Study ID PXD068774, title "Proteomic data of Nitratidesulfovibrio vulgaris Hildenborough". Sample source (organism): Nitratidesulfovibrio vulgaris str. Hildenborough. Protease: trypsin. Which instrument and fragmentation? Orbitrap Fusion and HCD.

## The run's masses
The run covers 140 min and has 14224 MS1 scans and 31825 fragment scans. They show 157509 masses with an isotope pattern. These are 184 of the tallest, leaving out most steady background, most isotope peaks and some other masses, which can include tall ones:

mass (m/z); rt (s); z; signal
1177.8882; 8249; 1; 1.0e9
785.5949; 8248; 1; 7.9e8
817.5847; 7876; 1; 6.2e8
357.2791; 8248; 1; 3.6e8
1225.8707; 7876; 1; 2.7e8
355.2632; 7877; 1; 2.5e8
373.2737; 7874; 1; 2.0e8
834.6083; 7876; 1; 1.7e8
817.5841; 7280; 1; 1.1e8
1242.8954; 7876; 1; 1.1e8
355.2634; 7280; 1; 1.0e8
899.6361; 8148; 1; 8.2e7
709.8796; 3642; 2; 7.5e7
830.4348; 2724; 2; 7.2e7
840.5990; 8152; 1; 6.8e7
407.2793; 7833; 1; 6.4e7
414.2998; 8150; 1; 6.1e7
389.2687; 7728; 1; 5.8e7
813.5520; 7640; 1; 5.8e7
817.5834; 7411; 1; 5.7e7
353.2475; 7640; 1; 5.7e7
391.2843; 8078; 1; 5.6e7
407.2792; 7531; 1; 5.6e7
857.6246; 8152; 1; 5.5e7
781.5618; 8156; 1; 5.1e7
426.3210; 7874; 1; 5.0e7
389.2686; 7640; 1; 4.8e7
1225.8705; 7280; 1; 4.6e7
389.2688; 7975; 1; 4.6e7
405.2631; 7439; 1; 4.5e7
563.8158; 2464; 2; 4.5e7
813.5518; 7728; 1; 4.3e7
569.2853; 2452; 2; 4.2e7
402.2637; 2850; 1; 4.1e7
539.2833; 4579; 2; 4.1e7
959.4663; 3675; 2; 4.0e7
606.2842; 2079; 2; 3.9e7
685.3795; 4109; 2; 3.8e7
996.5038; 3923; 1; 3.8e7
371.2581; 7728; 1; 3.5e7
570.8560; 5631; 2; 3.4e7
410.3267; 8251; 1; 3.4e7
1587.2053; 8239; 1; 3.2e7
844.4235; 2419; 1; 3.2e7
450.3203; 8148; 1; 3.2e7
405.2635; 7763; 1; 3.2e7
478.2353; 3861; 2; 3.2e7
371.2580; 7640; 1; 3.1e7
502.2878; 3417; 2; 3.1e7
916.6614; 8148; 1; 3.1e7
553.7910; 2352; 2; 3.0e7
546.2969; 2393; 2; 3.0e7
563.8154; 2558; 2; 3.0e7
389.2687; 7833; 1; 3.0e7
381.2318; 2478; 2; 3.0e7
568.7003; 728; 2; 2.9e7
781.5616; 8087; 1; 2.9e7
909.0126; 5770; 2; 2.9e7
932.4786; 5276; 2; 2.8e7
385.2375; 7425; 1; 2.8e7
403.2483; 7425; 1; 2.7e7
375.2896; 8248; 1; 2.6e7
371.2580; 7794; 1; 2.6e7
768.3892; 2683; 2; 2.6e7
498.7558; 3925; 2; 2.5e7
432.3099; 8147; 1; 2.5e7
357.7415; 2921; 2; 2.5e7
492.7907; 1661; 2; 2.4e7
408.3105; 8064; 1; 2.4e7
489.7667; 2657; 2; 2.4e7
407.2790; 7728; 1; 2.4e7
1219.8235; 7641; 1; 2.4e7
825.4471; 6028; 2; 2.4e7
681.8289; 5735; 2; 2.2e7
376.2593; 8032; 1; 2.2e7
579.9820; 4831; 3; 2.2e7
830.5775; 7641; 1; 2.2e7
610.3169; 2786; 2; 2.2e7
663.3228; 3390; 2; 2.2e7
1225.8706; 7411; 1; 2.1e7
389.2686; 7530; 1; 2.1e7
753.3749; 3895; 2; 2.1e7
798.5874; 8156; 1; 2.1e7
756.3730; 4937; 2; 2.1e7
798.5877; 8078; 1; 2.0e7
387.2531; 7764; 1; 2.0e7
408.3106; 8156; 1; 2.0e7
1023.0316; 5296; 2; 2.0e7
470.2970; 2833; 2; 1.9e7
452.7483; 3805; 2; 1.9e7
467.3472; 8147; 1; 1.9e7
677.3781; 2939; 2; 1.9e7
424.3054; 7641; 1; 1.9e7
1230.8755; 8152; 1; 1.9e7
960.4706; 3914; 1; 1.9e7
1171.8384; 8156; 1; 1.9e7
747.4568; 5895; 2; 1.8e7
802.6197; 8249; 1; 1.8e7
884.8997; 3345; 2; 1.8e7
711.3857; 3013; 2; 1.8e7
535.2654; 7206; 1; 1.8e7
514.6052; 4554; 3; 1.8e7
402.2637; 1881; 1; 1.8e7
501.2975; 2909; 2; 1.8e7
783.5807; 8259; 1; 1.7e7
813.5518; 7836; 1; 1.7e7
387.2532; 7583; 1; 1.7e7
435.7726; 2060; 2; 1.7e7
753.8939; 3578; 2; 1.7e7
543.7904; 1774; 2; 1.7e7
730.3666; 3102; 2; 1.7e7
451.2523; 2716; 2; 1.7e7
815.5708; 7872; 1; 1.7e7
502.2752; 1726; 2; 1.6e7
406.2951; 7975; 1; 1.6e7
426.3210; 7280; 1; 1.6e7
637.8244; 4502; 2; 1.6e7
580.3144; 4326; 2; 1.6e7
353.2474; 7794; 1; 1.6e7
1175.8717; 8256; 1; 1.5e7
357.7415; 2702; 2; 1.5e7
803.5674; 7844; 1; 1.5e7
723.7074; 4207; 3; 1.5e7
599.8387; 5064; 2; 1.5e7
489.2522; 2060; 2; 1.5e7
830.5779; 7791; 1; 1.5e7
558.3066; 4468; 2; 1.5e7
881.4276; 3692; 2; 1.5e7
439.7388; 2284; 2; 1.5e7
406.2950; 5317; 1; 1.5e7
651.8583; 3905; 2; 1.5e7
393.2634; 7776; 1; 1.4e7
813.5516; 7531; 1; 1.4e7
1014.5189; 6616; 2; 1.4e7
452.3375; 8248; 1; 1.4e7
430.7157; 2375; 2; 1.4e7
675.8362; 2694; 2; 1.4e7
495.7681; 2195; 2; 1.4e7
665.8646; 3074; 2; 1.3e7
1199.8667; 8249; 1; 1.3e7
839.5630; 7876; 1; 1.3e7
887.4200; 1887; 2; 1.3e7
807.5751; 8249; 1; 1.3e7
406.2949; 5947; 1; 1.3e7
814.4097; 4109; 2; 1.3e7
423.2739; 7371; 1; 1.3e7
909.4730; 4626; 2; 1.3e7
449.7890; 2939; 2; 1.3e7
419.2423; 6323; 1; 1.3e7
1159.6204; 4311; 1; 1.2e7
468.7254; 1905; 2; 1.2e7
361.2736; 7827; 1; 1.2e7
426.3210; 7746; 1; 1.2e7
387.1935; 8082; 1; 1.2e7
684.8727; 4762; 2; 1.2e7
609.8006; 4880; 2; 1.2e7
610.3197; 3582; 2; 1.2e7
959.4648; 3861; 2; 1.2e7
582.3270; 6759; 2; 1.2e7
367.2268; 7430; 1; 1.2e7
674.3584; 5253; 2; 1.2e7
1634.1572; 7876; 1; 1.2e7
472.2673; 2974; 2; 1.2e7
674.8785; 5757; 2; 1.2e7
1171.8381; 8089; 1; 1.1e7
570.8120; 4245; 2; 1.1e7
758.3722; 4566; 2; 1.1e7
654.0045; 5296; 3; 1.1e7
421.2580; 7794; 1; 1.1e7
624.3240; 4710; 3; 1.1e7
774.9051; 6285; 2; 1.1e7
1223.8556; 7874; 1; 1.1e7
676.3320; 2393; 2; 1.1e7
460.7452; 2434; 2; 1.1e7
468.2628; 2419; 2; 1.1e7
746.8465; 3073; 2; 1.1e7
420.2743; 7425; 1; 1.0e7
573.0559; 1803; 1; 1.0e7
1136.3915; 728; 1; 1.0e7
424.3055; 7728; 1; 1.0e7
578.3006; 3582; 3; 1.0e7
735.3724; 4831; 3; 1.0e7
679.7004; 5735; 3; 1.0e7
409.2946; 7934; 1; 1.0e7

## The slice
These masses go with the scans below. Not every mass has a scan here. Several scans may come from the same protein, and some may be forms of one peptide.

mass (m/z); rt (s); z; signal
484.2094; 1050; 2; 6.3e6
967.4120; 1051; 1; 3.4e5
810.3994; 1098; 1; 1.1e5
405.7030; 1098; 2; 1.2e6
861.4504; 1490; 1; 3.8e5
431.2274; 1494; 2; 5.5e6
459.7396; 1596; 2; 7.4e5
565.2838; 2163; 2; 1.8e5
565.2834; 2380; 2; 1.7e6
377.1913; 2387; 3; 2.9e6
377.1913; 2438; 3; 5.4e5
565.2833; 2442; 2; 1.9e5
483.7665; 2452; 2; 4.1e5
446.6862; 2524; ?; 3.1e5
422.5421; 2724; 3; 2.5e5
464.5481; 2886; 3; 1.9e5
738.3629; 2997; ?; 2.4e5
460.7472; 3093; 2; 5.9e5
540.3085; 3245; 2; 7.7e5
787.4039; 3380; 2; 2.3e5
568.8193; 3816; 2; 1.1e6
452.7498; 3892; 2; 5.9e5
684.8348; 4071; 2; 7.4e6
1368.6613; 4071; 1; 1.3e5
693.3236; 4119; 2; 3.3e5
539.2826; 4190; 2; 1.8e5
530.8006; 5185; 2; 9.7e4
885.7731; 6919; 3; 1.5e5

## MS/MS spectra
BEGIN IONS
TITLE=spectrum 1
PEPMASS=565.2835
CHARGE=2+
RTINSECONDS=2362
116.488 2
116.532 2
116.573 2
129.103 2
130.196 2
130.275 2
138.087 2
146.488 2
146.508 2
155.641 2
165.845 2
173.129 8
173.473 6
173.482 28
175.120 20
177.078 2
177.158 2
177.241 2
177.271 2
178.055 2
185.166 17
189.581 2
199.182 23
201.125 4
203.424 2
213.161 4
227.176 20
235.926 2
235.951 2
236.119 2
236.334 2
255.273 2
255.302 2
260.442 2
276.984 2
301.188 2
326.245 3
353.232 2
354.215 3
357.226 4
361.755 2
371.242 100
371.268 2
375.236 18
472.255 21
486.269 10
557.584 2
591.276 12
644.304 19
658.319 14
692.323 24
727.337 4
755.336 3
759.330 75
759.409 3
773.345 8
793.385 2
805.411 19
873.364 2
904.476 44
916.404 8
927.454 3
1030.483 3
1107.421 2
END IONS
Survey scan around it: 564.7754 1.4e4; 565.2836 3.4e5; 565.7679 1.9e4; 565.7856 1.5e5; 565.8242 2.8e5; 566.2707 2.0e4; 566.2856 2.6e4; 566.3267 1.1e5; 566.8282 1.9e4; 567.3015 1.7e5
Annotation: {"173.129": "a2", "175.120": "y1", "201.125": "b2", "353.232": "y3-H2O", "354.215": "y3-NH3", "357.226": "b3", "371.242": "y3", "472.255": "b4", "486.269": "y4", "644.304": "b6", "658.319": "y6", "755.336": "y7-H2O", "759.330": "b7", "773.345": "y7"}
First choice: SLRN(deam)GDDPVR (confidence 99%)
Source protein: Adenylyl-sulphate reductase, alpha subunit (aprA, Q72DT2)

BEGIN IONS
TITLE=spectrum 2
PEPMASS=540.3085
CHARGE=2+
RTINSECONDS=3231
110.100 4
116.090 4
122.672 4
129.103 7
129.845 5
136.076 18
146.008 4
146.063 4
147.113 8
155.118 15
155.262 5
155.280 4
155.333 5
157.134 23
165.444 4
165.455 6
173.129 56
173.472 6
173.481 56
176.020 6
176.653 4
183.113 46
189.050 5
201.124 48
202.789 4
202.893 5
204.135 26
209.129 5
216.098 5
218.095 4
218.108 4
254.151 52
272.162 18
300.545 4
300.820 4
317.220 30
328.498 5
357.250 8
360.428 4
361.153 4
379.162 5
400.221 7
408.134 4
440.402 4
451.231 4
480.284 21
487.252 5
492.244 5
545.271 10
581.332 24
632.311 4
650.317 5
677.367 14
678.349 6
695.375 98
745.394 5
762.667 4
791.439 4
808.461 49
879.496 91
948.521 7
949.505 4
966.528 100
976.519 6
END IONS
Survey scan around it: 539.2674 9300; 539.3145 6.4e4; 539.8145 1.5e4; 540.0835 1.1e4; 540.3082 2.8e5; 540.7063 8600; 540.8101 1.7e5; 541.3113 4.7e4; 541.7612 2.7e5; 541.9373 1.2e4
Annotation: {"129.103": "y1-H2O", "136.076": "Imm-Y", "147.113": "y1", "173.129": "a2", "183.113": "b2-H2O", "201.124": "b2", "204.135": "y2", "216.098": "internal-NT", "254.151": "b3-H2O", "272.162": "b3", "317.220": "y3", "361.153": "internal-NTY-H2O", "379.162": "internal-NTY", "400.221": "internal-AINT", "480.284": "y4", "492.244": "internal-INTY", "581.332": "y5", "677.367": "y6-H2O", "678.349": "y6-NH3", "695.375": "y6", "745.394": "b7-H2O", "791.439": "y7-NH3", "808.461": "y7", "879.496": "y8", "948.521": "y9-H2O", "949.505": "y9-NH3", "966.528": "y9"}
First choice: LSAINTYLGK (confidence 99%)
Source protein: Adenylyl-sulphate reductase, alpha subunit (aprA, Q72DT2)

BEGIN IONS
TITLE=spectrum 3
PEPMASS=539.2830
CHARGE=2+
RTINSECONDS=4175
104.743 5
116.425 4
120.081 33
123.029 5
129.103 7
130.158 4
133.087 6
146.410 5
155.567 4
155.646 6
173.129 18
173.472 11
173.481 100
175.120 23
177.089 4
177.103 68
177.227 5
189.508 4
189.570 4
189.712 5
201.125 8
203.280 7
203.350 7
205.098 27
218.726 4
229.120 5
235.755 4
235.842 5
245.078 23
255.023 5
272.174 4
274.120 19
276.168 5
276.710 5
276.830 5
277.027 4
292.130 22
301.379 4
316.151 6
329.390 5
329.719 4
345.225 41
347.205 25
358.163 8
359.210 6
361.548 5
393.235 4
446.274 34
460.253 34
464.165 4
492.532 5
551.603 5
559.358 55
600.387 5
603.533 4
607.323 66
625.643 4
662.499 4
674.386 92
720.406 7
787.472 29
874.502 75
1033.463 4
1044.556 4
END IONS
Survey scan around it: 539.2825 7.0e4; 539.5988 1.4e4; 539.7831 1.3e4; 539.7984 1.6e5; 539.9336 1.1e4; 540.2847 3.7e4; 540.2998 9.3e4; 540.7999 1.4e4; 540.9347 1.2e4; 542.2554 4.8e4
Annotation: {"120.081": "Imm-F", "175.120": "y1", "245.078": "b2", "345.225": "y3", "358.163": "b3", "460.253": "y4", "607.323": "y5", "720.406": "y6"}
First choice: EDLIFDLGR (confidence 99%)
Source protein: Adenylyl-sulphate reductase, alpha subunit (aprA, Q72DT2)
Likely also present: GFSLDLVATR, charge 2, m/z 539.80; its peaks: b2 205.098, y2 276.168, b3 292.130, y3 347.205, y4 446.274, y5 559.358, y6 674.386, y7 787.472, y8 874.502

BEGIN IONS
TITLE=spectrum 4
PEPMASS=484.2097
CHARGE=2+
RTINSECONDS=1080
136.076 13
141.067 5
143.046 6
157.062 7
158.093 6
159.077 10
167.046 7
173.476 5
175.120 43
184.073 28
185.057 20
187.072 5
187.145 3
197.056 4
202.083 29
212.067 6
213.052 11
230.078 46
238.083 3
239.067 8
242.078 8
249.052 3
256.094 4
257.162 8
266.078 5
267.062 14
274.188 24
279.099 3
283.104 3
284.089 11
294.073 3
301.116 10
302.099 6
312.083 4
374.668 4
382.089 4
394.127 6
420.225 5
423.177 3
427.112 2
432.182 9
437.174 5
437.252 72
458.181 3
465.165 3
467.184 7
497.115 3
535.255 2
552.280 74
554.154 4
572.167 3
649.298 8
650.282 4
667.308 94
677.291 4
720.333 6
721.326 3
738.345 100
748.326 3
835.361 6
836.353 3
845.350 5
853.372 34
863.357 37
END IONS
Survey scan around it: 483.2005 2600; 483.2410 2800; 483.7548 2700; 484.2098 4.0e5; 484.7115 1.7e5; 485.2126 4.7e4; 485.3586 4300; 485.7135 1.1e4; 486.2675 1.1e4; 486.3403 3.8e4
Annotation: {"136.076": "Imm-Y", "158.093": "y1-NH3", "159.077": "internal-DA-CO", "175.120": "y1", "187.072": "internal-DA", "202.083": "a2", "212.067": "b2-H2O", "213.052": "b2-NH3", "230.078": "b2", "257.162": "y2-NH3", "274.188": "y2", "279.099": "internal-DY", "283.104": "b3-H2O", "284.089": "b3-NH3", "301.116": "b3", "302.099": "internal-DAD", "394.127": "internal-DDY", "420.225": "y3-NH3", "437.252": "y3", "465.165": "internal-ADDY", "535.255": "y4-NH3", "552.280": "y4", "649.298": "y5-H2O", "650.282": "y5-NH3", "667.308": "y5", "720.333": "y6-H2O", "738.345": "y6", "835.361": "y7-H2O", "836.353": "y7-NH3", "853.372": "y7"}
First choice: NDADDYVR (confidence 99%)
Source protein: Adenylyl-sulphate reductase, alpha subunit (aprA, Q72DT2)

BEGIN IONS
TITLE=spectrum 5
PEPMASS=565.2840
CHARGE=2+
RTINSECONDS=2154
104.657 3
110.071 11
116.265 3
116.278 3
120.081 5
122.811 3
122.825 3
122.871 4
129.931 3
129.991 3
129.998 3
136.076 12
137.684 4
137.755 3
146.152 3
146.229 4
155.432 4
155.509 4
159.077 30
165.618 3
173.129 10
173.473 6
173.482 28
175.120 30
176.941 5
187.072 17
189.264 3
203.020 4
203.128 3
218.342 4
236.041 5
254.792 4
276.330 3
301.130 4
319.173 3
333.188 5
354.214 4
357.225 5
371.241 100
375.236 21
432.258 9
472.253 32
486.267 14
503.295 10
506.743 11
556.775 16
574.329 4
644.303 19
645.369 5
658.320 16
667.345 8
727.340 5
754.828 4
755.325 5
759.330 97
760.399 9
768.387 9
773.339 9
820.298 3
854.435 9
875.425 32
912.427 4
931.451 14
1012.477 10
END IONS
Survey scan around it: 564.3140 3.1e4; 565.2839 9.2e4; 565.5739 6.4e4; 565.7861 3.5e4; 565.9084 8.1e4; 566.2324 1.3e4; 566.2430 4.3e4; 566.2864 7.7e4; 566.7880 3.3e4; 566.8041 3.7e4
The same precursor as scan 1, but 3 min earlier. Recurring here: that scan's b4, b6, b7, y1, y3, y4, y6 and y7.
Annotation: {"173.129": "a2", "175.120": "y1", "354.214": "y3-NH3", "357.225": "b3", "371.241": "y3", "472.253": "b4", "486.267": "y4", "556.775": "parent-NH3++", "644.303": "b6", "658.320": "y6", "755.325": "y7-H2O", "759.330": "b7", "773.339": "y7", "912.427": "y8-NH3"}
First choice: SLRN(deam)GDDPVR (confidence 99%)
Source protein: Adenylyl-sulphate reductase, alpha subunit (aprA, Q72DT2)

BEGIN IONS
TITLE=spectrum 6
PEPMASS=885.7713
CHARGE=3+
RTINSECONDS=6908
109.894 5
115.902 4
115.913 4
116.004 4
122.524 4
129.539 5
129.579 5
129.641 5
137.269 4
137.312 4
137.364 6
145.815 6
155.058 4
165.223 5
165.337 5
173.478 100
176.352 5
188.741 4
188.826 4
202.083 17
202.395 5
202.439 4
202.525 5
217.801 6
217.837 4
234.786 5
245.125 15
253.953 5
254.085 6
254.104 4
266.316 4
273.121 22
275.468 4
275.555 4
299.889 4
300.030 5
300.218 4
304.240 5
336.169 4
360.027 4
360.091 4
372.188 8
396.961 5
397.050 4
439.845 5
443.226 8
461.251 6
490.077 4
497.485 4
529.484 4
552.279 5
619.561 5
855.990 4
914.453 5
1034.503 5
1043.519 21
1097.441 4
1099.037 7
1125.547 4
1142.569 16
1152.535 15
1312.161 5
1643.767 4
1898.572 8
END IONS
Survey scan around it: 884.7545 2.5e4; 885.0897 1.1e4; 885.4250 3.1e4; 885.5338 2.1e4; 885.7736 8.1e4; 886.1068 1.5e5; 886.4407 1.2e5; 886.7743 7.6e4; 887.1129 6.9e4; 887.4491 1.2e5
Annotation: {"202.083": "b2", "245.125": "a3", "273.121": "b3", "372.188": "b4", "443.226": "b5", "552.279": "y4", "914.453": "y16++", "1034.503": "y19-NH3++", "1043.519": "b21-H2O++", "1142.569": "y21++", "1152.535": "y10", "1643.767": "y14"}
First choice: (cam)-SGAVAQGLSAINTYLGKNDADDYVR (confidence 35%)
Source protein: Adenylyl-sulphate reductase, alpha subunit (aprA, Q72DT2), if the peptide is right

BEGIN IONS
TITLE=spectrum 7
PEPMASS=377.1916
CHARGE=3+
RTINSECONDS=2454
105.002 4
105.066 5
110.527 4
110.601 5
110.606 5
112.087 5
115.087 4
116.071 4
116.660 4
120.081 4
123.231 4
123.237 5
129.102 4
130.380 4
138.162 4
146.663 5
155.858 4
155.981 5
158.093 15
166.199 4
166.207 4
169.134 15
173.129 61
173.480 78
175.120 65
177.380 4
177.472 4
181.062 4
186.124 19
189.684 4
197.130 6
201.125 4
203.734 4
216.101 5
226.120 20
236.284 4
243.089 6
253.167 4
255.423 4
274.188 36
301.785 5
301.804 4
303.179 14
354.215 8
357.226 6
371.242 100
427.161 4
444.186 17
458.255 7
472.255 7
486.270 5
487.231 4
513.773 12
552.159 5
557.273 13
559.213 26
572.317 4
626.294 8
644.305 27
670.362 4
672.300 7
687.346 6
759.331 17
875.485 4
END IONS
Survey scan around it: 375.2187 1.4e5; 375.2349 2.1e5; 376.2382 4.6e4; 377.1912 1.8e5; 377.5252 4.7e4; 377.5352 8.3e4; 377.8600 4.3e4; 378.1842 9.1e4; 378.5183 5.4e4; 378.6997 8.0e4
Same neutral mass as scan 5, at another charge, but 5 min later. The peaks in common include that scan's b3, b4, b6, b7, y1, y3 and y4.
Annotation: {"112.087": "Imm-R-NH3", "158.093": "y1-NH3", "169.134": "internal-PV-CO", "173.129": "a2", "175.120": "y1", "186.124": "y3++", "197.130": "internal-PV", "201.125": "b2", "274.188": "y2", "354.215": "y3-NH3", "357.226": "b3", "371.242": "y3", "444.186": "internal-RN(deam)GD", "472.255": "b4", "486.270": "y4", "626.294": "b6-H2O", "644.305": "b6", "759.331": "b7"}
First choice: SLRN(deam)GDDPVR (confidence 99%)
Source protein: Adenylyl-sulphate reductase, alpha subunit (aprA, Q72DT2)

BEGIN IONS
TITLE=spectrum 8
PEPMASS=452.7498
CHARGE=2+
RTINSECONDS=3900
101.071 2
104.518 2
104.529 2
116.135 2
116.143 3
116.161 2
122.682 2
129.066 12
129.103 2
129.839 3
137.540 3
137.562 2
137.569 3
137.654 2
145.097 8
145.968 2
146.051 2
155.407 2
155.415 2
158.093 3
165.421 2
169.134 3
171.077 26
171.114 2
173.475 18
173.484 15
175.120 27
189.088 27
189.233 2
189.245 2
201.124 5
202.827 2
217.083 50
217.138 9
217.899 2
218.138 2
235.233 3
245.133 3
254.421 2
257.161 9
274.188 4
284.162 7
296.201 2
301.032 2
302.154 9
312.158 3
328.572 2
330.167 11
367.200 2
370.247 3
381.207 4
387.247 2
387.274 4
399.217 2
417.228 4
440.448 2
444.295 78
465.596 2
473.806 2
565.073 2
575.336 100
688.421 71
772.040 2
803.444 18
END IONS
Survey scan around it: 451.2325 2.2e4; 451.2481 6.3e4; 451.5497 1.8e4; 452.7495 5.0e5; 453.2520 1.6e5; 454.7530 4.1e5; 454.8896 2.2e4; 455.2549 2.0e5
Annotation: {"158.093": "y1-NH3", "171.114": "internal-GL", "175.120": "y1", "189.088": "a2", "217.083": "b2", "217.138": "internal-LM-CO", "245.133": "internal-LM", "257.161": "y2-NH3", "274.188": "y2", "302.154": "internal-LMG", "312.158": "b3-H2O", "330.167": "b3", "370.247": "y3-NH3", "387.274": "y3", "444.295": "y4", "575.336": "y5", "688.421": "y6", "803.444": "y7"}
First choice: TDLMGLVR (confidence 99%)
Source protein: Adenylyl-sulphate reductase, alpha subunit (aprA, Q72DT2)

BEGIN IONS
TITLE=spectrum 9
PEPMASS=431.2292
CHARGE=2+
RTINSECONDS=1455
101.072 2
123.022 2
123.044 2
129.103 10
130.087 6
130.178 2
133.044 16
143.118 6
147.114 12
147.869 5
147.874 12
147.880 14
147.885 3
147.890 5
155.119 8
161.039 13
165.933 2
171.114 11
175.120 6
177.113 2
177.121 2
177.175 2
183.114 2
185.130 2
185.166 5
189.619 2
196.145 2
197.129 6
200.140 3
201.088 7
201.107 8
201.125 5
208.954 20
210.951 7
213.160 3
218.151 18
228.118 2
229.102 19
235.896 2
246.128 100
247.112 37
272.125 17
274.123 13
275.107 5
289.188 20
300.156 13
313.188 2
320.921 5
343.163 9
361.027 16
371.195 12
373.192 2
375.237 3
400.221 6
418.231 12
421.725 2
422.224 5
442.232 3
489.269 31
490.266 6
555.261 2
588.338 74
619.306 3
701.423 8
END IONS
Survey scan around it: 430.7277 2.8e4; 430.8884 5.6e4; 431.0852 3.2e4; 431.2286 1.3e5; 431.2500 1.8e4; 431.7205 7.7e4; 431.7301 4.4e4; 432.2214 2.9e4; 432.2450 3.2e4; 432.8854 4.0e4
Annotation: {"129.103": "y1-H2O", "130.087": "y1-NH3", "133.044": "a1", "143.118": "internal-VA-CO", "147.114": "y1", "171.114": "internal-VA", "185.166": "internal-IV-CO", "200.140": "y2-H2O", "201.088": "internal-AE", "201.107": "y4-NH3++", "201.125": "y2-NH3", "213.160": "internal-IV", "218.151": "y2", "246.128": "a2", "272.125": "internal-AEA", "274.123": "b2", "289.188": "y3", "300.156": "internal-VAE", "343.163": "internal-AEAA", "371.195": "internal-VAEA", "373.192": "b3", "400.221": "y4-H2O", "418.231": "y4", "422.224": "parent-H2O++", "489.269": "y5", "555.261": "b5-H2O", "588.338": "y6", "701.423": "y7"}
First choice: C(cam)IVAEAAK (confidence 99%)
Source protein: Adenylyl-sulphate reductase, alpha subunit (aprA, Q72DT2)

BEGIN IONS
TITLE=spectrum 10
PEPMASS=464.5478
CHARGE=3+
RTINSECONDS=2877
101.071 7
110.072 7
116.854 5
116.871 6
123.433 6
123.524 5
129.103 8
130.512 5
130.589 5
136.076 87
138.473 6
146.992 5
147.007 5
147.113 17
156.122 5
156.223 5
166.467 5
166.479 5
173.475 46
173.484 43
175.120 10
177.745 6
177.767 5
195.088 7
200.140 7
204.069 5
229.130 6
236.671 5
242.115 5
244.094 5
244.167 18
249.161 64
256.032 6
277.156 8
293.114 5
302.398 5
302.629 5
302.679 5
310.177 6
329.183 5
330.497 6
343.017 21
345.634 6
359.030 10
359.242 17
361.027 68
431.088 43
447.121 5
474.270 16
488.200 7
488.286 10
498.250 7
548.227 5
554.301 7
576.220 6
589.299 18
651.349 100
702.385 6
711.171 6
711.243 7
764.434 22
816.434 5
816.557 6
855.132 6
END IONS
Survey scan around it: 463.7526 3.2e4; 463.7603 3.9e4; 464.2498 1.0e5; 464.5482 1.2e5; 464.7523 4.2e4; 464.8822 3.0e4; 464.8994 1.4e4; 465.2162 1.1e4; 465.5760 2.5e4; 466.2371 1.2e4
Annotation: {"101.071": "Imm-Q", "110.072": "Imm-H", "129.103": "y1-H2O", "147.113": "y1", "200.140": "y2-H2O", "329.183": "y3-NH3", "345.634": "b6++", "474.270": "y5", "488.200": "b9++", "548.227": "a5", "576.220": "b5", "589.299": "y6", "702.385": "y7", "816.434": "y8"}
First choice: DEHGHNLDGAQAK (confidence 90%)
Source protein: Adenylyl-sulphate reductase, alpha subunit (aprA, Q72DT2)

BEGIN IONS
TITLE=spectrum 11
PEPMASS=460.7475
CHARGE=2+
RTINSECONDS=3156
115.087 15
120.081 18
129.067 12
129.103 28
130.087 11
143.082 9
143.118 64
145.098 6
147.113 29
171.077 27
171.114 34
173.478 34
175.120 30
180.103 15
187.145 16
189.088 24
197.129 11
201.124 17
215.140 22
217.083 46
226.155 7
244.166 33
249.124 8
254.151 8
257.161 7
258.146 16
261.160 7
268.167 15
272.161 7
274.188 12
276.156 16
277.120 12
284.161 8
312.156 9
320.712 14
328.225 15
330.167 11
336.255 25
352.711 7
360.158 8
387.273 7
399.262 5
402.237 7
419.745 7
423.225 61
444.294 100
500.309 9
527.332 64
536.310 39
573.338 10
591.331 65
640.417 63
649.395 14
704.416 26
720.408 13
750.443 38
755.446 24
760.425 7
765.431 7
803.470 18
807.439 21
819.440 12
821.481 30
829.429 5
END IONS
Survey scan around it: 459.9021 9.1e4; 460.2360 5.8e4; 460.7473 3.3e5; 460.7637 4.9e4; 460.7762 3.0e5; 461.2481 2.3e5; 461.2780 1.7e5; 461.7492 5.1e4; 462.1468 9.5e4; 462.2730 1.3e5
Compared with scan 8, this peptide measures about 16.00 Da heavier. Recurring here: scan 8's b2, b3, y1, y2, y3 and y4. Moved by the same mass: that scan's y5 to 591.331, y6 to 704.416, y7 to 819.440.
Annotation: {"175.120": "y1", "189.088": "a2", "217.083": "b2", "257.161": "y2-NH3", "274.188": "y2", "312.156": "b3-H2O", "320.712": "y6-CH4SO++", "330.167": "b3", "352.711": "y6++", "387.273": "y3", "444.294": "y4", "527.332": "y5-CH4SO", "591.331": "y5", "640.417": "y6-CH4SO", "704.416": "y6", "755.446": "y7-CH4SO", "819.440": "y7"}
First choice: TDLM(ox)GLVR (confidence 99%)
Source protein: Adenylyl-sulphate reductase, alpha subunit (aprA, Q72DT2)
Likely also present: VATLIFEK, charge 2, m/z 460.78; its peaks: y1 147.113, b2 171.114, b3 272.161, y2 276.156, y3 423.225, y4 536.310, y5 649.395, y6 750.443, y7 821.481

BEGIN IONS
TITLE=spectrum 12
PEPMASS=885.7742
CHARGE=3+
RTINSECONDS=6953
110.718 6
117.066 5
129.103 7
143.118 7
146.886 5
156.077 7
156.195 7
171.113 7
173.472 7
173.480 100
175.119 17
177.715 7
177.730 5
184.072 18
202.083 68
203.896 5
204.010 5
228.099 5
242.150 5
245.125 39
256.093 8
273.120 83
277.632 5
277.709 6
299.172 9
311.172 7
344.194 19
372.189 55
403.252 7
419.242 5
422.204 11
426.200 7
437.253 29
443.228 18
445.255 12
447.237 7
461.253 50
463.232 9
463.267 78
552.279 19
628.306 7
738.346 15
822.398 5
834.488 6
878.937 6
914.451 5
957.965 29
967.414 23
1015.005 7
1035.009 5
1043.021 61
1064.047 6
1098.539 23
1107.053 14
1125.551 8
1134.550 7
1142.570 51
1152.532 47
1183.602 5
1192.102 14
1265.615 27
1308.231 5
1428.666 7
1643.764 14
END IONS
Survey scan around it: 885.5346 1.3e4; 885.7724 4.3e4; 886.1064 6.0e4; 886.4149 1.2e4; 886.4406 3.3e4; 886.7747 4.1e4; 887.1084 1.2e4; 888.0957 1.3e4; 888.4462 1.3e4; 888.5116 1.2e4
Compared with scan 4, this peptide measures about 1687.90 Da heavier. Recurring here: that scan's y1, y3, y4 and y6.
Annotation: {"117.066": "a1", "143.118": "internal-AV-CO", "171.113": "internal-AV", "175.119": "y1", "184.072": "b2-H2O", "202.083": "b2", "242.150": "internal-AVA", "245.125": "a3", "273.120": "b3", "299.172": "internal-VAQ", "344.194": "a4", "372.189": "b4", "419.242": "y3-H2O", "437.253": "y3", "443.228": "b5", "552.279": "y4", "628.306": "b7", "738.346": "y6", "822.398": "y14++", "878.937": "y15++", "914.451": "y16++", "957.965": "y17++", "967.414": "y8", "1043.021": "y19++", "1098.539": "y20-NH3++", "1107.053": "y20++", "1142.570": "y21++", "1152.532": "y10", "1192.102": "y22++", "1265.615": "y11", "1643.764": "y14"}
First choice: (cam)-SGAVAQGLSAINTYLGKNDADDYVR (confidence 75%)
Source protein: Adenylyl-sulphate reductase, alpha subunit (aprA, Q72DT2), if the peptide is right

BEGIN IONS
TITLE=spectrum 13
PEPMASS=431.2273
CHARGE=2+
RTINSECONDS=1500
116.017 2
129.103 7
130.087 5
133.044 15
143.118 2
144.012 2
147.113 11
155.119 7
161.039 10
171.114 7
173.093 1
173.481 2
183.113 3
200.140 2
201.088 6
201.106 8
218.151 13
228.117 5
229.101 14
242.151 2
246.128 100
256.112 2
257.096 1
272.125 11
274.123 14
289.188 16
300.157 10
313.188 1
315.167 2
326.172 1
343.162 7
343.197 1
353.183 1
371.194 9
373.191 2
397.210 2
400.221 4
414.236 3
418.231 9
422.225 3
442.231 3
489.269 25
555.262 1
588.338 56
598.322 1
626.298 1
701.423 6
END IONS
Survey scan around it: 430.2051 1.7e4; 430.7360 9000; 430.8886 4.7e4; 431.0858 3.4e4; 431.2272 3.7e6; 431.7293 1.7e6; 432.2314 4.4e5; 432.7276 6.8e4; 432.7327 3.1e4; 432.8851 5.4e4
Same precursor as scan 9. Shared peaks include scan 9's b3, y1, y2, y3, y4, y5, y6 and y7.
Annotation: {"129.103": "y1-H2O", "130.087": "y1-NH3", "133.044": "a1", "143.118": "internal-VA-CO", "147.113": "y1", "171.114": "internal-VA", "173.093": "internal-AE-CO", "200.140": "y2-H2O", "201.088": "internal-AE", "201.106": "y4-NH3++", "218.151": "y2", "246.128": "a2", "256.112": "b2-H2O", "272.125": "internal-AEA", "274.123": "b2", "289.188": "y3", "300.157": "internal-VAE", "343.162": "internal-AEAA", "371.194": "internal-VAEA", "373.191": "b3", "400.221": "y4-H2O", "418.231": "y4", "422.225": "parent-H2O++", "489.269": "y5", "555.262": "b5-H2O", "588.338": "y6", "626.298": "b6-H2O", "701.423": "y7"}
First choice: C(cam)IVAEAAK (confidence 99%)
Source protein: Adenylyl-sulphate reductase, alpha subunit (aprA, Q72DT2)

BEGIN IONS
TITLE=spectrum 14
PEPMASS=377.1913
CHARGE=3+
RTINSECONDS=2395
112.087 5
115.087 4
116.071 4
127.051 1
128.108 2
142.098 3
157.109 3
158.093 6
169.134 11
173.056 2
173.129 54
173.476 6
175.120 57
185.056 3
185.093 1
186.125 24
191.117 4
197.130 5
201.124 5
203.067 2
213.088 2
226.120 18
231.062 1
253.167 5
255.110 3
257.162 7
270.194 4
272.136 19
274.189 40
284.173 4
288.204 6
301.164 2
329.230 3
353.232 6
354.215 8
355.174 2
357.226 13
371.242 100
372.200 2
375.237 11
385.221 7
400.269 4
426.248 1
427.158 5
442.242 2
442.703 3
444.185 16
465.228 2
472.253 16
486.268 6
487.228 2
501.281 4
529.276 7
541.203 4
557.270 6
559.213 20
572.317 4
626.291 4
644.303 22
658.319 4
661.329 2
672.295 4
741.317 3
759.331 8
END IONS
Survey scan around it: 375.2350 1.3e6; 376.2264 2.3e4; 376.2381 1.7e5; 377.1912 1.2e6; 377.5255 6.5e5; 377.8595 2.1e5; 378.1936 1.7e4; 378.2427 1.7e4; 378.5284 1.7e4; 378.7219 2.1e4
Same neutral mass as scan 1, in a different charge state. Shared peaks include scan 1's b3, b4, b6, b7, y1, y3, y4 and y6.
Annotation: {"112.087": "Imm-R-NH3", "157.109": "y1-H2O", "158.093": "y1-NH3", "169.134": "internal-PV-CO", "173.056": "internal-N(deam)G", "173.129": "a2", "175.120": "y1", "185.093": "internal-DP-CO", "186.125": "y3++", "197.130": "internal-PV", "201.124": "b2", "203.067": "internal-DD-CO", "213.088": "internal-DP", "231.062": "internal-DD", "257.162": "y2-NH3", "270.194": "internal-LR", "272.136": "internal-RN(deam)", "274.189": "y2", "329.230": "a3", "353.232": "y3-H2O", "354.215": "y3-NH3", "357.226": "b3", "371.242": "y3", "385.221": "internal-LRN(deam)", "442.242": "internal-LRN(deam)G", "444.185": "internal-RN(deam)GD", "465.228": "y8++", "472.253": "b4", "486.268": "y4", "501.281": "a5", "529.276": "b5", "626.291": "b6-H2O", "644.303": "b6", "658.319": "y6", "741.317": "b7-H2O", "759.331": "b7"}
First choice: SLRN(deam)GDDPVR (confidence 99%)
Source protein: Adenylyl-sulphate reductase, alpha subunit (aprA, Q72DT2)

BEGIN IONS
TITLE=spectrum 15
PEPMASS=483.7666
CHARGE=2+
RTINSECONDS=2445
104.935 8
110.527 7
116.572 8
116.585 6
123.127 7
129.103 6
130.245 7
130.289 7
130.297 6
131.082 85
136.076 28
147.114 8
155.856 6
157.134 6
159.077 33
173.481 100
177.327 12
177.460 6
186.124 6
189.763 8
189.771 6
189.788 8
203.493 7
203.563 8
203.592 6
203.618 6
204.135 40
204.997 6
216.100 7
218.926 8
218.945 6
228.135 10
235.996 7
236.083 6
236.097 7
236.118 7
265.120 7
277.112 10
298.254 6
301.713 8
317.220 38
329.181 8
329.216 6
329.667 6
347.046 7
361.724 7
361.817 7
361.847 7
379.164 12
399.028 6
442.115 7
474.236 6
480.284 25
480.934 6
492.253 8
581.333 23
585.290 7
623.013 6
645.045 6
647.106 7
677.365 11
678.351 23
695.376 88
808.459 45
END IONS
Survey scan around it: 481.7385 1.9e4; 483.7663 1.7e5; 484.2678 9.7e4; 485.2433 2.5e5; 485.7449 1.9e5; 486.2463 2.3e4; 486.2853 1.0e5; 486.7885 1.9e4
Compared with scan 2, this peptide measures about 113.08 Da lighter. Shared peaks include that scan's y1, y2, y3, y4, y5, y6 and y7. Moved by the same mass: scan 2's b3 to 159.077 (b2 here).
Annotation: {"129.103": "y1-H2O", "131.082": "a2", "136.076": "Imm-Y", "147.114": "y1", "159.077": "b2", "186.124": "y2-H2O", "204.135": "y2", "216.100": "internal-NT", "228.135": "internal-IN", "265.120": "internal-TY", "317.220": "y3", "329.181": "internal-INT", "379.164": "internal-NTY", "480.284": "y4", "581.333": "y5", "677.365": "y6-H2O", "678.351": "y6-NH3", "695.376": "y6", "808.459": "y7"}
First choice: SAINTYLGK (confidence 99%)
Source protein: Adenylyl-sulphate reductase, alpha subunit (aprA, Q72DT2)

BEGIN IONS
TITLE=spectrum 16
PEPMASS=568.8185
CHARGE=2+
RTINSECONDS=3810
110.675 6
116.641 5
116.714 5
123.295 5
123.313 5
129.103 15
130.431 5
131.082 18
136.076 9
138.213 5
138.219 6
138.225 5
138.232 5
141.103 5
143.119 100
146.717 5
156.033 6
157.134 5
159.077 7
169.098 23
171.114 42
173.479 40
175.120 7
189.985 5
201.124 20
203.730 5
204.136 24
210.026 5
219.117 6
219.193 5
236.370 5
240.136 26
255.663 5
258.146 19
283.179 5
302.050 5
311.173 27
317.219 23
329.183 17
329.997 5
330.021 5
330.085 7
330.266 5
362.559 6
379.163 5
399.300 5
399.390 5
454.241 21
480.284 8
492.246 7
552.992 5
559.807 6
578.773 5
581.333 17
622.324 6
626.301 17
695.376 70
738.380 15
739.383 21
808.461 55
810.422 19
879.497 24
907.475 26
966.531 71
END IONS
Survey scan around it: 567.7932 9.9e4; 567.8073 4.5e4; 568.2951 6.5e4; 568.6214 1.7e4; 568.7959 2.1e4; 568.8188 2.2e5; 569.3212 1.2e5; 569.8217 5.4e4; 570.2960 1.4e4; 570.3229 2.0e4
Relative to scan 2, the neutral mass is about 57.02 Da heavier. Recurring here: scan 2's y2, y3, y4, y5, y6, y7, y8 and y9. Shifted by that mass: that scan's b2 to 258.146 (b3 here), b3 to 329.183 (b4 here).
Annotation: {"129.103": "y1-H2O", "131.082": "internal-SA-CO", "136.076": "Imm-Y", "143.119": "a2", "159.077": "internal-SA", "171.114": "b2", "201.124": "internal-LS", "204.136": "y2", "240.136": "b3-H2O", "258.146": "b3", "311.173": "b4-H2O", "317.219": "y3", "329.183": "b4", "379.163": "internal-NTY", "480.284": "y4", "492.246": "internal-INTY", "581.333": "y5", "695.376": "y6", "808.461": "y7", "879.497": "y8", "966.531": "y9"}
First choice: GLSAINTYLGK (confidence 99%)
Source protein: Adenylyl-sulphate reductase, alpha subunit (aprA, Q72DT2)

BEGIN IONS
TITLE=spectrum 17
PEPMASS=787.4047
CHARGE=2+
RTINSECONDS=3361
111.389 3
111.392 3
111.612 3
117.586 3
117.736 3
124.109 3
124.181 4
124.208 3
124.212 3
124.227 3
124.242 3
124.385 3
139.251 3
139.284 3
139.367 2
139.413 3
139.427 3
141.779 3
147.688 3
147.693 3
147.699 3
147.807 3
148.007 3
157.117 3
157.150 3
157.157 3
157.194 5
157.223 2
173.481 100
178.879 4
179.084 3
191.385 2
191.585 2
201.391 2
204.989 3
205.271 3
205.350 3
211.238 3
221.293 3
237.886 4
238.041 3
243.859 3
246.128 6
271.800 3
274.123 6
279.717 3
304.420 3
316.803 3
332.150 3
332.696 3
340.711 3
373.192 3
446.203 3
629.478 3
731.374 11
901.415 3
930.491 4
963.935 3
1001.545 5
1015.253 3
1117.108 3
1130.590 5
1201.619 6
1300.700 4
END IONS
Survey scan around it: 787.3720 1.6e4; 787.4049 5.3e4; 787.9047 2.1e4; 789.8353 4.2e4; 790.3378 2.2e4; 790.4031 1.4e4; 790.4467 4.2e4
Against scan 9, this peptide measures about 712.35 Da heavier. Shared peaks include that scan's b2 and b3. Shifted by that mass: scan 9's y3 to 1001.545 (y10 here), y4 to 1130.590 (y11 here), y5 to 1201.619 (y12 here), y6 to 1300.700 (y13 here).
Annotation: {"246.128": "a2", "274.123": "b2", "373.192": "b3", "731.374": "y7", "1001.545": "y10", "1130.590": "y11", "1201.619": "y12", "1300.700": "y13"}
First choice: C(cam)IVAEAAKN(deam)ALGEAR (confidence 70%)
Source protein: Adenylyl-sulphate reductase, alpha subunit (aprA, Q72DT2), if the peptide is right

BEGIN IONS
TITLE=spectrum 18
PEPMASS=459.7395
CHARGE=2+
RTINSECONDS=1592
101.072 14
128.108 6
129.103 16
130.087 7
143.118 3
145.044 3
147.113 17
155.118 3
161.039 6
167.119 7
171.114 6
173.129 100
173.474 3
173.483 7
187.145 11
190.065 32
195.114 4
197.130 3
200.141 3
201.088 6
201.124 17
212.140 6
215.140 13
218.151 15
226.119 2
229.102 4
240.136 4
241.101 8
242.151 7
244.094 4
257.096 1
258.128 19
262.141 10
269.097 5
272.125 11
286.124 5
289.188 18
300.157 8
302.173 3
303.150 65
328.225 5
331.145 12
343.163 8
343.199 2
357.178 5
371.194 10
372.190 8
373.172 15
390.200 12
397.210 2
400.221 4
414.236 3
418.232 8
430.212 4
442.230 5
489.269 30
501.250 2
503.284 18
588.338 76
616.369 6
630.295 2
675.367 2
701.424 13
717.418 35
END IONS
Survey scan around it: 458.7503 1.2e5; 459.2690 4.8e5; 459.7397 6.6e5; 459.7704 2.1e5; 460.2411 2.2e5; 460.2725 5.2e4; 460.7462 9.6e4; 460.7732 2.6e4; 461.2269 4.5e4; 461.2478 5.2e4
Relative to scan 9, this peptide measures about 57.02 Da heavier. Shared peaks include scan 9's y1, y2, y3, y4, y5, y6 and y7. Moved by the same mass: that scan's b2 to 331.145, b3 to 430.212.
Annotation: {"129.103": "y1-H2O", "130.087": "y1-NH3", "143.118": "internal-VA-CO", "147.113": "y1", "171.114": "internal-VA", "190.065": "a1", "200.141": "y2-H2O", "201.088": "internal-AE", "201.124": "y2-NH3", "218.151": "y2", "272.125": "internal-AEA", "289.188": "y3", "300.157": "internal-VAE", "303.150": "a2", "331.145": "b2", "343.163": "internal-AEAA", "371.194": "internal-VAEA", "400.221": "y4-H2O", "418.232": "y4", "430.212": "b3", "489.269": "y5", "501.250": "b4", "588.338": "y6", "630.295": "b5", "701.424": "y7"}
First choice: (cam)-C(cam)IVAEAAK (confidence 75%)
Source protein: Adenylyl-sulphate reductase, alpha subunit (aprA, Q72DT2), if the peptide is right

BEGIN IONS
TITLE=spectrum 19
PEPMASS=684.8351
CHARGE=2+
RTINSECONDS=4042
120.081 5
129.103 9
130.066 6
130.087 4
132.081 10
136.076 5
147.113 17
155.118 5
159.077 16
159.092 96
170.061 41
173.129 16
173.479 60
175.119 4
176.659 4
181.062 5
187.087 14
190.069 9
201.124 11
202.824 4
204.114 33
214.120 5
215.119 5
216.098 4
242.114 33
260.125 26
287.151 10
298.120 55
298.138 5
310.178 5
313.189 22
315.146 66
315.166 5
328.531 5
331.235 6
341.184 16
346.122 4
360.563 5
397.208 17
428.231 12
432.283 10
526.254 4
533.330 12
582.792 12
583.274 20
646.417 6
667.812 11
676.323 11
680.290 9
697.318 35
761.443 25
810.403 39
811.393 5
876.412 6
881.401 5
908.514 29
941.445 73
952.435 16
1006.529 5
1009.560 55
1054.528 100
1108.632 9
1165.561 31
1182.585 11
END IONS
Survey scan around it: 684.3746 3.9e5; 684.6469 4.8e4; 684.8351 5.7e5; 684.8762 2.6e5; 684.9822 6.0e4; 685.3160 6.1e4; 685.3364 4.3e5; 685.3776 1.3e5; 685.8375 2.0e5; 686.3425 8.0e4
Annotation: {"129.103": "y1-H2O", "130.087": "y1-NH3", "136.076": "Imm-Y", "147.113": "y1", "159.092": "Imm-W", "287.151": "a2", "298.120": "b2-NH3", "310.178": "y2", "315.146": "b2", "397.208": "y3", "428.231": "b3", "526.254": "y4", "582.792": "y10-H2O++", "583.274": "y5", "676.323": "parent-NH3++", "680.290": "y6-NH3", "697.318": "y6", "810.403": "y7", "941.445": "y8", "1054.528": "y9", "1165.561": "y10-NH3", "1182.585": "y10"}
First choice: WQIMINGESYK (confidence 99%)
Source protein: Adenylyl-sulphate reductase, alpha subunit (aprA, Q72DT2)

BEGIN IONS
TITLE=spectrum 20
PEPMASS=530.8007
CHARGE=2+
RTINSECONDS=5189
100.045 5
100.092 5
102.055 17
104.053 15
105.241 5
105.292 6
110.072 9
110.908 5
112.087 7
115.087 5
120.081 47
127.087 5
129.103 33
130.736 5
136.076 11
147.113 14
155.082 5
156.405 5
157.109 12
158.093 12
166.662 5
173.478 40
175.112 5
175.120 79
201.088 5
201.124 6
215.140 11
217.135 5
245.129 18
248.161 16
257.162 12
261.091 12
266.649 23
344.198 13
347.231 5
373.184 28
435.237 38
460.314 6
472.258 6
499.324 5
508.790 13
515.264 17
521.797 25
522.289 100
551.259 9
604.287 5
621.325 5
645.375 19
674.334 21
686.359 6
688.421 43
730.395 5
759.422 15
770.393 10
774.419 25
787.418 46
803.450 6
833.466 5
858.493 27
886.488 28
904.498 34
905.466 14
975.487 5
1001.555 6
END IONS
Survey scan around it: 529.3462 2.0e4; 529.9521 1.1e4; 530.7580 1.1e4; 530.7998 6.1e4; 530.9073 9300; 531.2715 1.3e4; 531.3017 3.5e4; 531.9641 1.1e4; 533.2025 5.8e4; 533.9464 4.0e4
Relative to scan 8, the neutral mass is about 156.10 Da heavier. Shared peaks include scan 8's y1, y6 and y7. Moved by the same mass: scan 8's b2 to 373.184 (b3 here).
Annotation: {"104.053": "Imm-M", "112.087": "Imm-R-NH3", "157.109": "y1-H2O", "158.093": "y1-NH3", "175.120": "y1", "257.162": "y2-NH3", "373.184": "b3", "435.237": "b8-NH3++", "521.797": "parent-H2O++", "522.289": "parent-NH3++", "674.334": "b6", "688.421": "y6", "759.422": "a7", "770.393": "b7-NH3", "787.418": "b7", "803.450": "y7", "858.493": "a8", "886.488": "b8", "904.498": "y8"}
First choice: RTDLMGLVR (confidence 99%)
Source protein: Adenylyl-sulphate reductase, alpha subunit (aprA, Q72DT2)

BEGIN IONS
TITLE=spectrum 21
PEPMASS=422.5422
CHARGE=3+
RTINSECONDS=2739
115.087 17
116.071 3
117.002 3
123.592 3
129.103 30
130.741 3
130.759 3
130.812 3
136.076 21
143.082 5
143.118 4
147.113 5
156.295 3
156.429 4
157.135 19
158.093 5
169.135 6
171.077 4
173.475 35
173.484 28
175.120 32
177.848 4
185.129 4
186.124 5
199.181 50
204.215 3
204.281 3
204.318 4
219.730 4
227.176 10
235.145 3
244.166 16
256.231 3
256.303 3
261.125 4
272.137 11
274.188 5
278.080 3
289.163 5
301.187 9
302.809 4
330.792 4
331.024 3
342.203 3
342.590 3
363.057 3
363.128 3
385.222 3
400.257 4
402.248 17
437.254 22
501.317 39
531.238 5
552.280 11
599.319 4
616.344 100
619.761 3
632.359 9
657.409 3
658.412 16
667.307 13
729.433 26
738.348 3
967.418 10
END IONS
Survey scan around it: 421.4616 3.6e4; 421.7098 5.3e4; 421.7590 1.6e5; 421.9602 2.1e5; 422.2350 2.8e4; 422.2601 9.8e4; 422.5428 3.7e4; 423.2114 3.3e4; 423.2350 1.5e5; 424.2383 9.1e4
Relative to scan 4, the neutral mass is about 298.20 Da heavier. The peaks in common include that scan's y1, y2, y3, y4, y5 and y6. Shifted by that mass: scan 4's b3 to 599.319 (b6 here).
Annotation: {"136.076": "Imm-Y", "143.118": "a2", "158.093": "y1-NH3", "175.120": "y1", "274.188": "y2", "437.254": "y3", "552.280": "y4", "599.319": "b6", "667.307": "y5", "738.348": "y6", "967.418": "y8"}
First choice: LGKNDADDYVR (confidence 99%)
Source protein: Adenylyl-sulphate reductase, alpha subunit (aprA, Q72DT2)

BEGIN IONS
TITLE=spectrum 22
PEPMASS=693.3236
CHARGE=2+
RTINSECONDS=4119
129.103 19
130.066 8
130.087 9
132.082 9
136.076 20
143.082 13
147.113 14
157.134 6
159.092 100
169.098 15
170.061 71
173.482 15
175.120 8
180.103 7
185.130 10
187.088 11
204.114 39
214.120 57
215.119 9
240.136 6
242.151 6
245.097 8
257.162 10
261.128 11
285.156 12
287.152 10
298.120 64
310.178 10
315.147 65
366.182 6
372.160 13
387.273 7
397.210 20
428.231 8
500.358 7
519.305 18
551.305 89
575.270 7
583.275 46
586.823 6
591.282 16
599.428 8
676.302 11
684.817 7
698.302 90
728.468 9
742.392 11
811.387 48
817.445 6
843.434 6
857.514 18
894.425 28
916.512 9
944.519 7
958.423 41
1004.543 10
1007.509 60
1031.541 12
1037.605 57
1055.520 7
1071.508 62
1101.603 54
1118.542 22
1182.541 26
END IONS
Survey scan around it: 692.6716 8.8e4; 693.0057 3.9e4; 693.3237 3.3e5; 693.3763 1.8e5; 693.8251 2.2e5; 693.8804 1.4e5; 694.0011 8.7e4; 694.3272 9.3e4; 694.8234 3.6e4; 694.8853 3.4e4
Against scan 19, this peptide measures about 16.98 Da heavier. Shared peaks include scan 19's b2, b3, y1, y2, y3 and y5. Shifted by that mass: scan 19's y8 to 958.423, y9 to 1071.508.
Annotation: {"129.103": "y1-H2O", "130.087": "y1-NH3", "136.076": "Imm-Y", "147.113": "y1", "159.092": "Imm-W", "242.151": "internal-QI", "261.128": "internal-IM(ox)", "287.152": "a2", "298.120": "b2-NH3", "310.178": "y2", "315.147": "b2", "397.210": "y3", "428.231": "b3", "575.270": "b4", "583.275": "y5", "591.282": "y10-H2O++", "684.817": "parent-NH3++", "698.302": "y6", "811.387": "y7", "894.425": "y8-CH4SO", "958.423": "y8", "1007.509": "y9-CH4SO", "1071.508": "y9", "1182.541": "y10-NH3"}
First choice: WQIM(ox)IN(deam)GESYK (confidence 99%)
Source protein: Adenylyl-sulphate reductase, alpha subunit (aprA, Q72DT2)

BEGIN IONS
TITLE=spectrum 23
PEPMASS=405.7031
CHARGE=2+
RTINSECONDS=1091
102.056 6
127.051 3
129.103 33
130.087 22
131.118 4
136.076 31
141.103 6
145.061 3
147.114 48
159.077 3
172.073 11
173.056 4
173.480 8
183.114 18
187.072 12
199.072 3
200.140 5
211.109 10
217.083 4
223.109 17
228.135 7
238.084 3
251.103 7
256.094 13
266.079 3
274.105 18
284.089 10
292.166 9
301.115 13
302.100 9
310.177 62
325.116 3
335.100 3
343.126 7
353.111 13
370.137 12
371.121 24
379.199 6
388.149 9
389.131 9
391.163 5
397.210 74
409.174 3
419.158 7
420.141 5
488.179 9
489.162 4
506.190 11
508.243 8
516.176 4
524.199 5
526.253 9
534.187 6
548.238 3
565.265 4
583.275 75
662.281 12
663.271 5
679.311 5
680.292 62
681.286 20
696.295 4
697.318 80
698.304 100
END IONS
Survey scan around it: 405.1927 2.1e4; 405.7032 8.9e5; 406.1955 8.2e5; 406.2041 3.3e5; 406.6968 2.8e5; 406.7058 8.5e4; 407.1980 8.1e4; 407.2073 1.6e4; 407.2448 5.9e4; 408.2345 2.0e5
Against scan 19, the neutral mass is about 558.26 Da lighter. Recurring here: scan 19's y1, y2, y3, y4, y5 and y6.
Annotation: {"102.056": "Imm-E", "129.103": "y1-H2O", "130.087": "y1-NH3", "136.076": "Imm-Y", "147.114": "y1", "159.077": "internal-GE-CO", "172.073": "internal-NG", "187.072": "internal-GE", "199.072": "internal-ES-H2O", "200.140": "a2", "211.109": "b2-NH3", "217.083": "internal-ES", "223.109": "internal-SY-CO", "228.135": "b2", "251.103": "internal-SY", "256.094": "internal-GES-H2O", "274.105": "internal-GES", "292.166": "y2-H2O", "301.115": "internal-NGE", "310.177": "y2", "379.199": "y3-H2O", "388.149": "internal-NGES", "397.210": "y3", "508.243": "y4-H2O", "526.253": "y4", "565.265": "y5-H2O", "583.275": "y5", "679.311": "y6-H2O", "680.292": "y6-NH3", "697.318": "y6"}
First choice: INGESYK (confidence 99%)
Source protein: Adenylyl-sulphate reductase, alpha subunit (aprA, Q72DT2)

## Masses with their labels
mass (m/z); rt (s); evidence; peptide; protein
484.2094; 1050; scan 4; NDADDYVR; aprA
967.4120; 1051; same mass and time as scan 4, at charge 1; NDADDYVR; aprA
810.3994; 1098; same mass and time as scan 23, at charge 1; INGESYK; aprA
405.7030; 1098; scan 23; INGESYK; aprA
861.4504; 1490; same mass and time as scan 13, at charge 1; C(cam)IVAEAAK; aprA
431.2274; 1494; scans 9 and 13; C(cam)IVAEAAK; aprA
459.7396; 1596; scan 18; (cam)-C(cam)IVAEAAK (uncertain); aprA, if the peptide is right
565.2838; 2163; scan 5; SLRN(deam)GDDPVR; aprA
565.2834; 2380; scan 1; SLRN(deam)GDDPVR; aprA
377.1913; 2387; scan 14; SLRN(deam)GDDPVR; aprA
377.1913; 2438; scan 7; SLRN(deam)GDDPVR; aprA
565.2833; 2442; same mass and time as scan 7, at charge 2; SLRN(deam)GDDPVR; aprA
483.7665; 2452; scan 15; SAINTYLGK; aprA
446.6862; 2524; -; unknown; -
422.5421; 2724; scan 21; LGKNDADDYVR; aprA
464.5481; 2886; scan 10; DEHGHNLDGAQAK; aprA
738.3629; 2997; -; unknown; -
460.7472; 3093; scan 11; TDLM(ox)GLVR; aprA
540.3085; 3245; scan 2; LSAINTYLGK; aprA
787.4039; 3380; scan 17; C(cam)IVAEAAKN(deam)ALGEAR (uncertain); aprA, if the peptide is right
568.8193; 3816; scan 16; GLSAINTYLGK; aprA
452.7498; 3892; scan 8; TDLMGLVR; aprA
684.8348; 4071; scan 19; WQIMINGESYK; aprA
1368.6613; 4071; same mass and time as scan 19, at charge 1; WQIMINGESYK; aprA
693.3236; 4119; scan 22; WQIM(ox)IN(deam)GESYK; aprA
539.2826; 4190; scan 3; EDLIFDLGR; aprA
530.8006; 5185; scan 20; RTDLMGLVR; aprA
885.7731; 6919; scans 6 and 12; (cam)-SGAVAQGLSAINTYLGKNDADDYVR (uncertain); aprA, if the peptide is right

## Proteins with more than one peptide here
- Scans 1, 2, 3, 4, 5, 7, 8, 9, 10, 11, 13, 14, 15, 16, 19, 20, 21, 22 and 23: 13 peptides of Adenylyl-sulphate reductase, alpha subunit (aprA, Q72DT2). These scans cover residues 73-91, 94-111, 131-143, 148-157 and 161-179 of its 664 residues. Scans 6, 12, 17 and 18 may belong here too.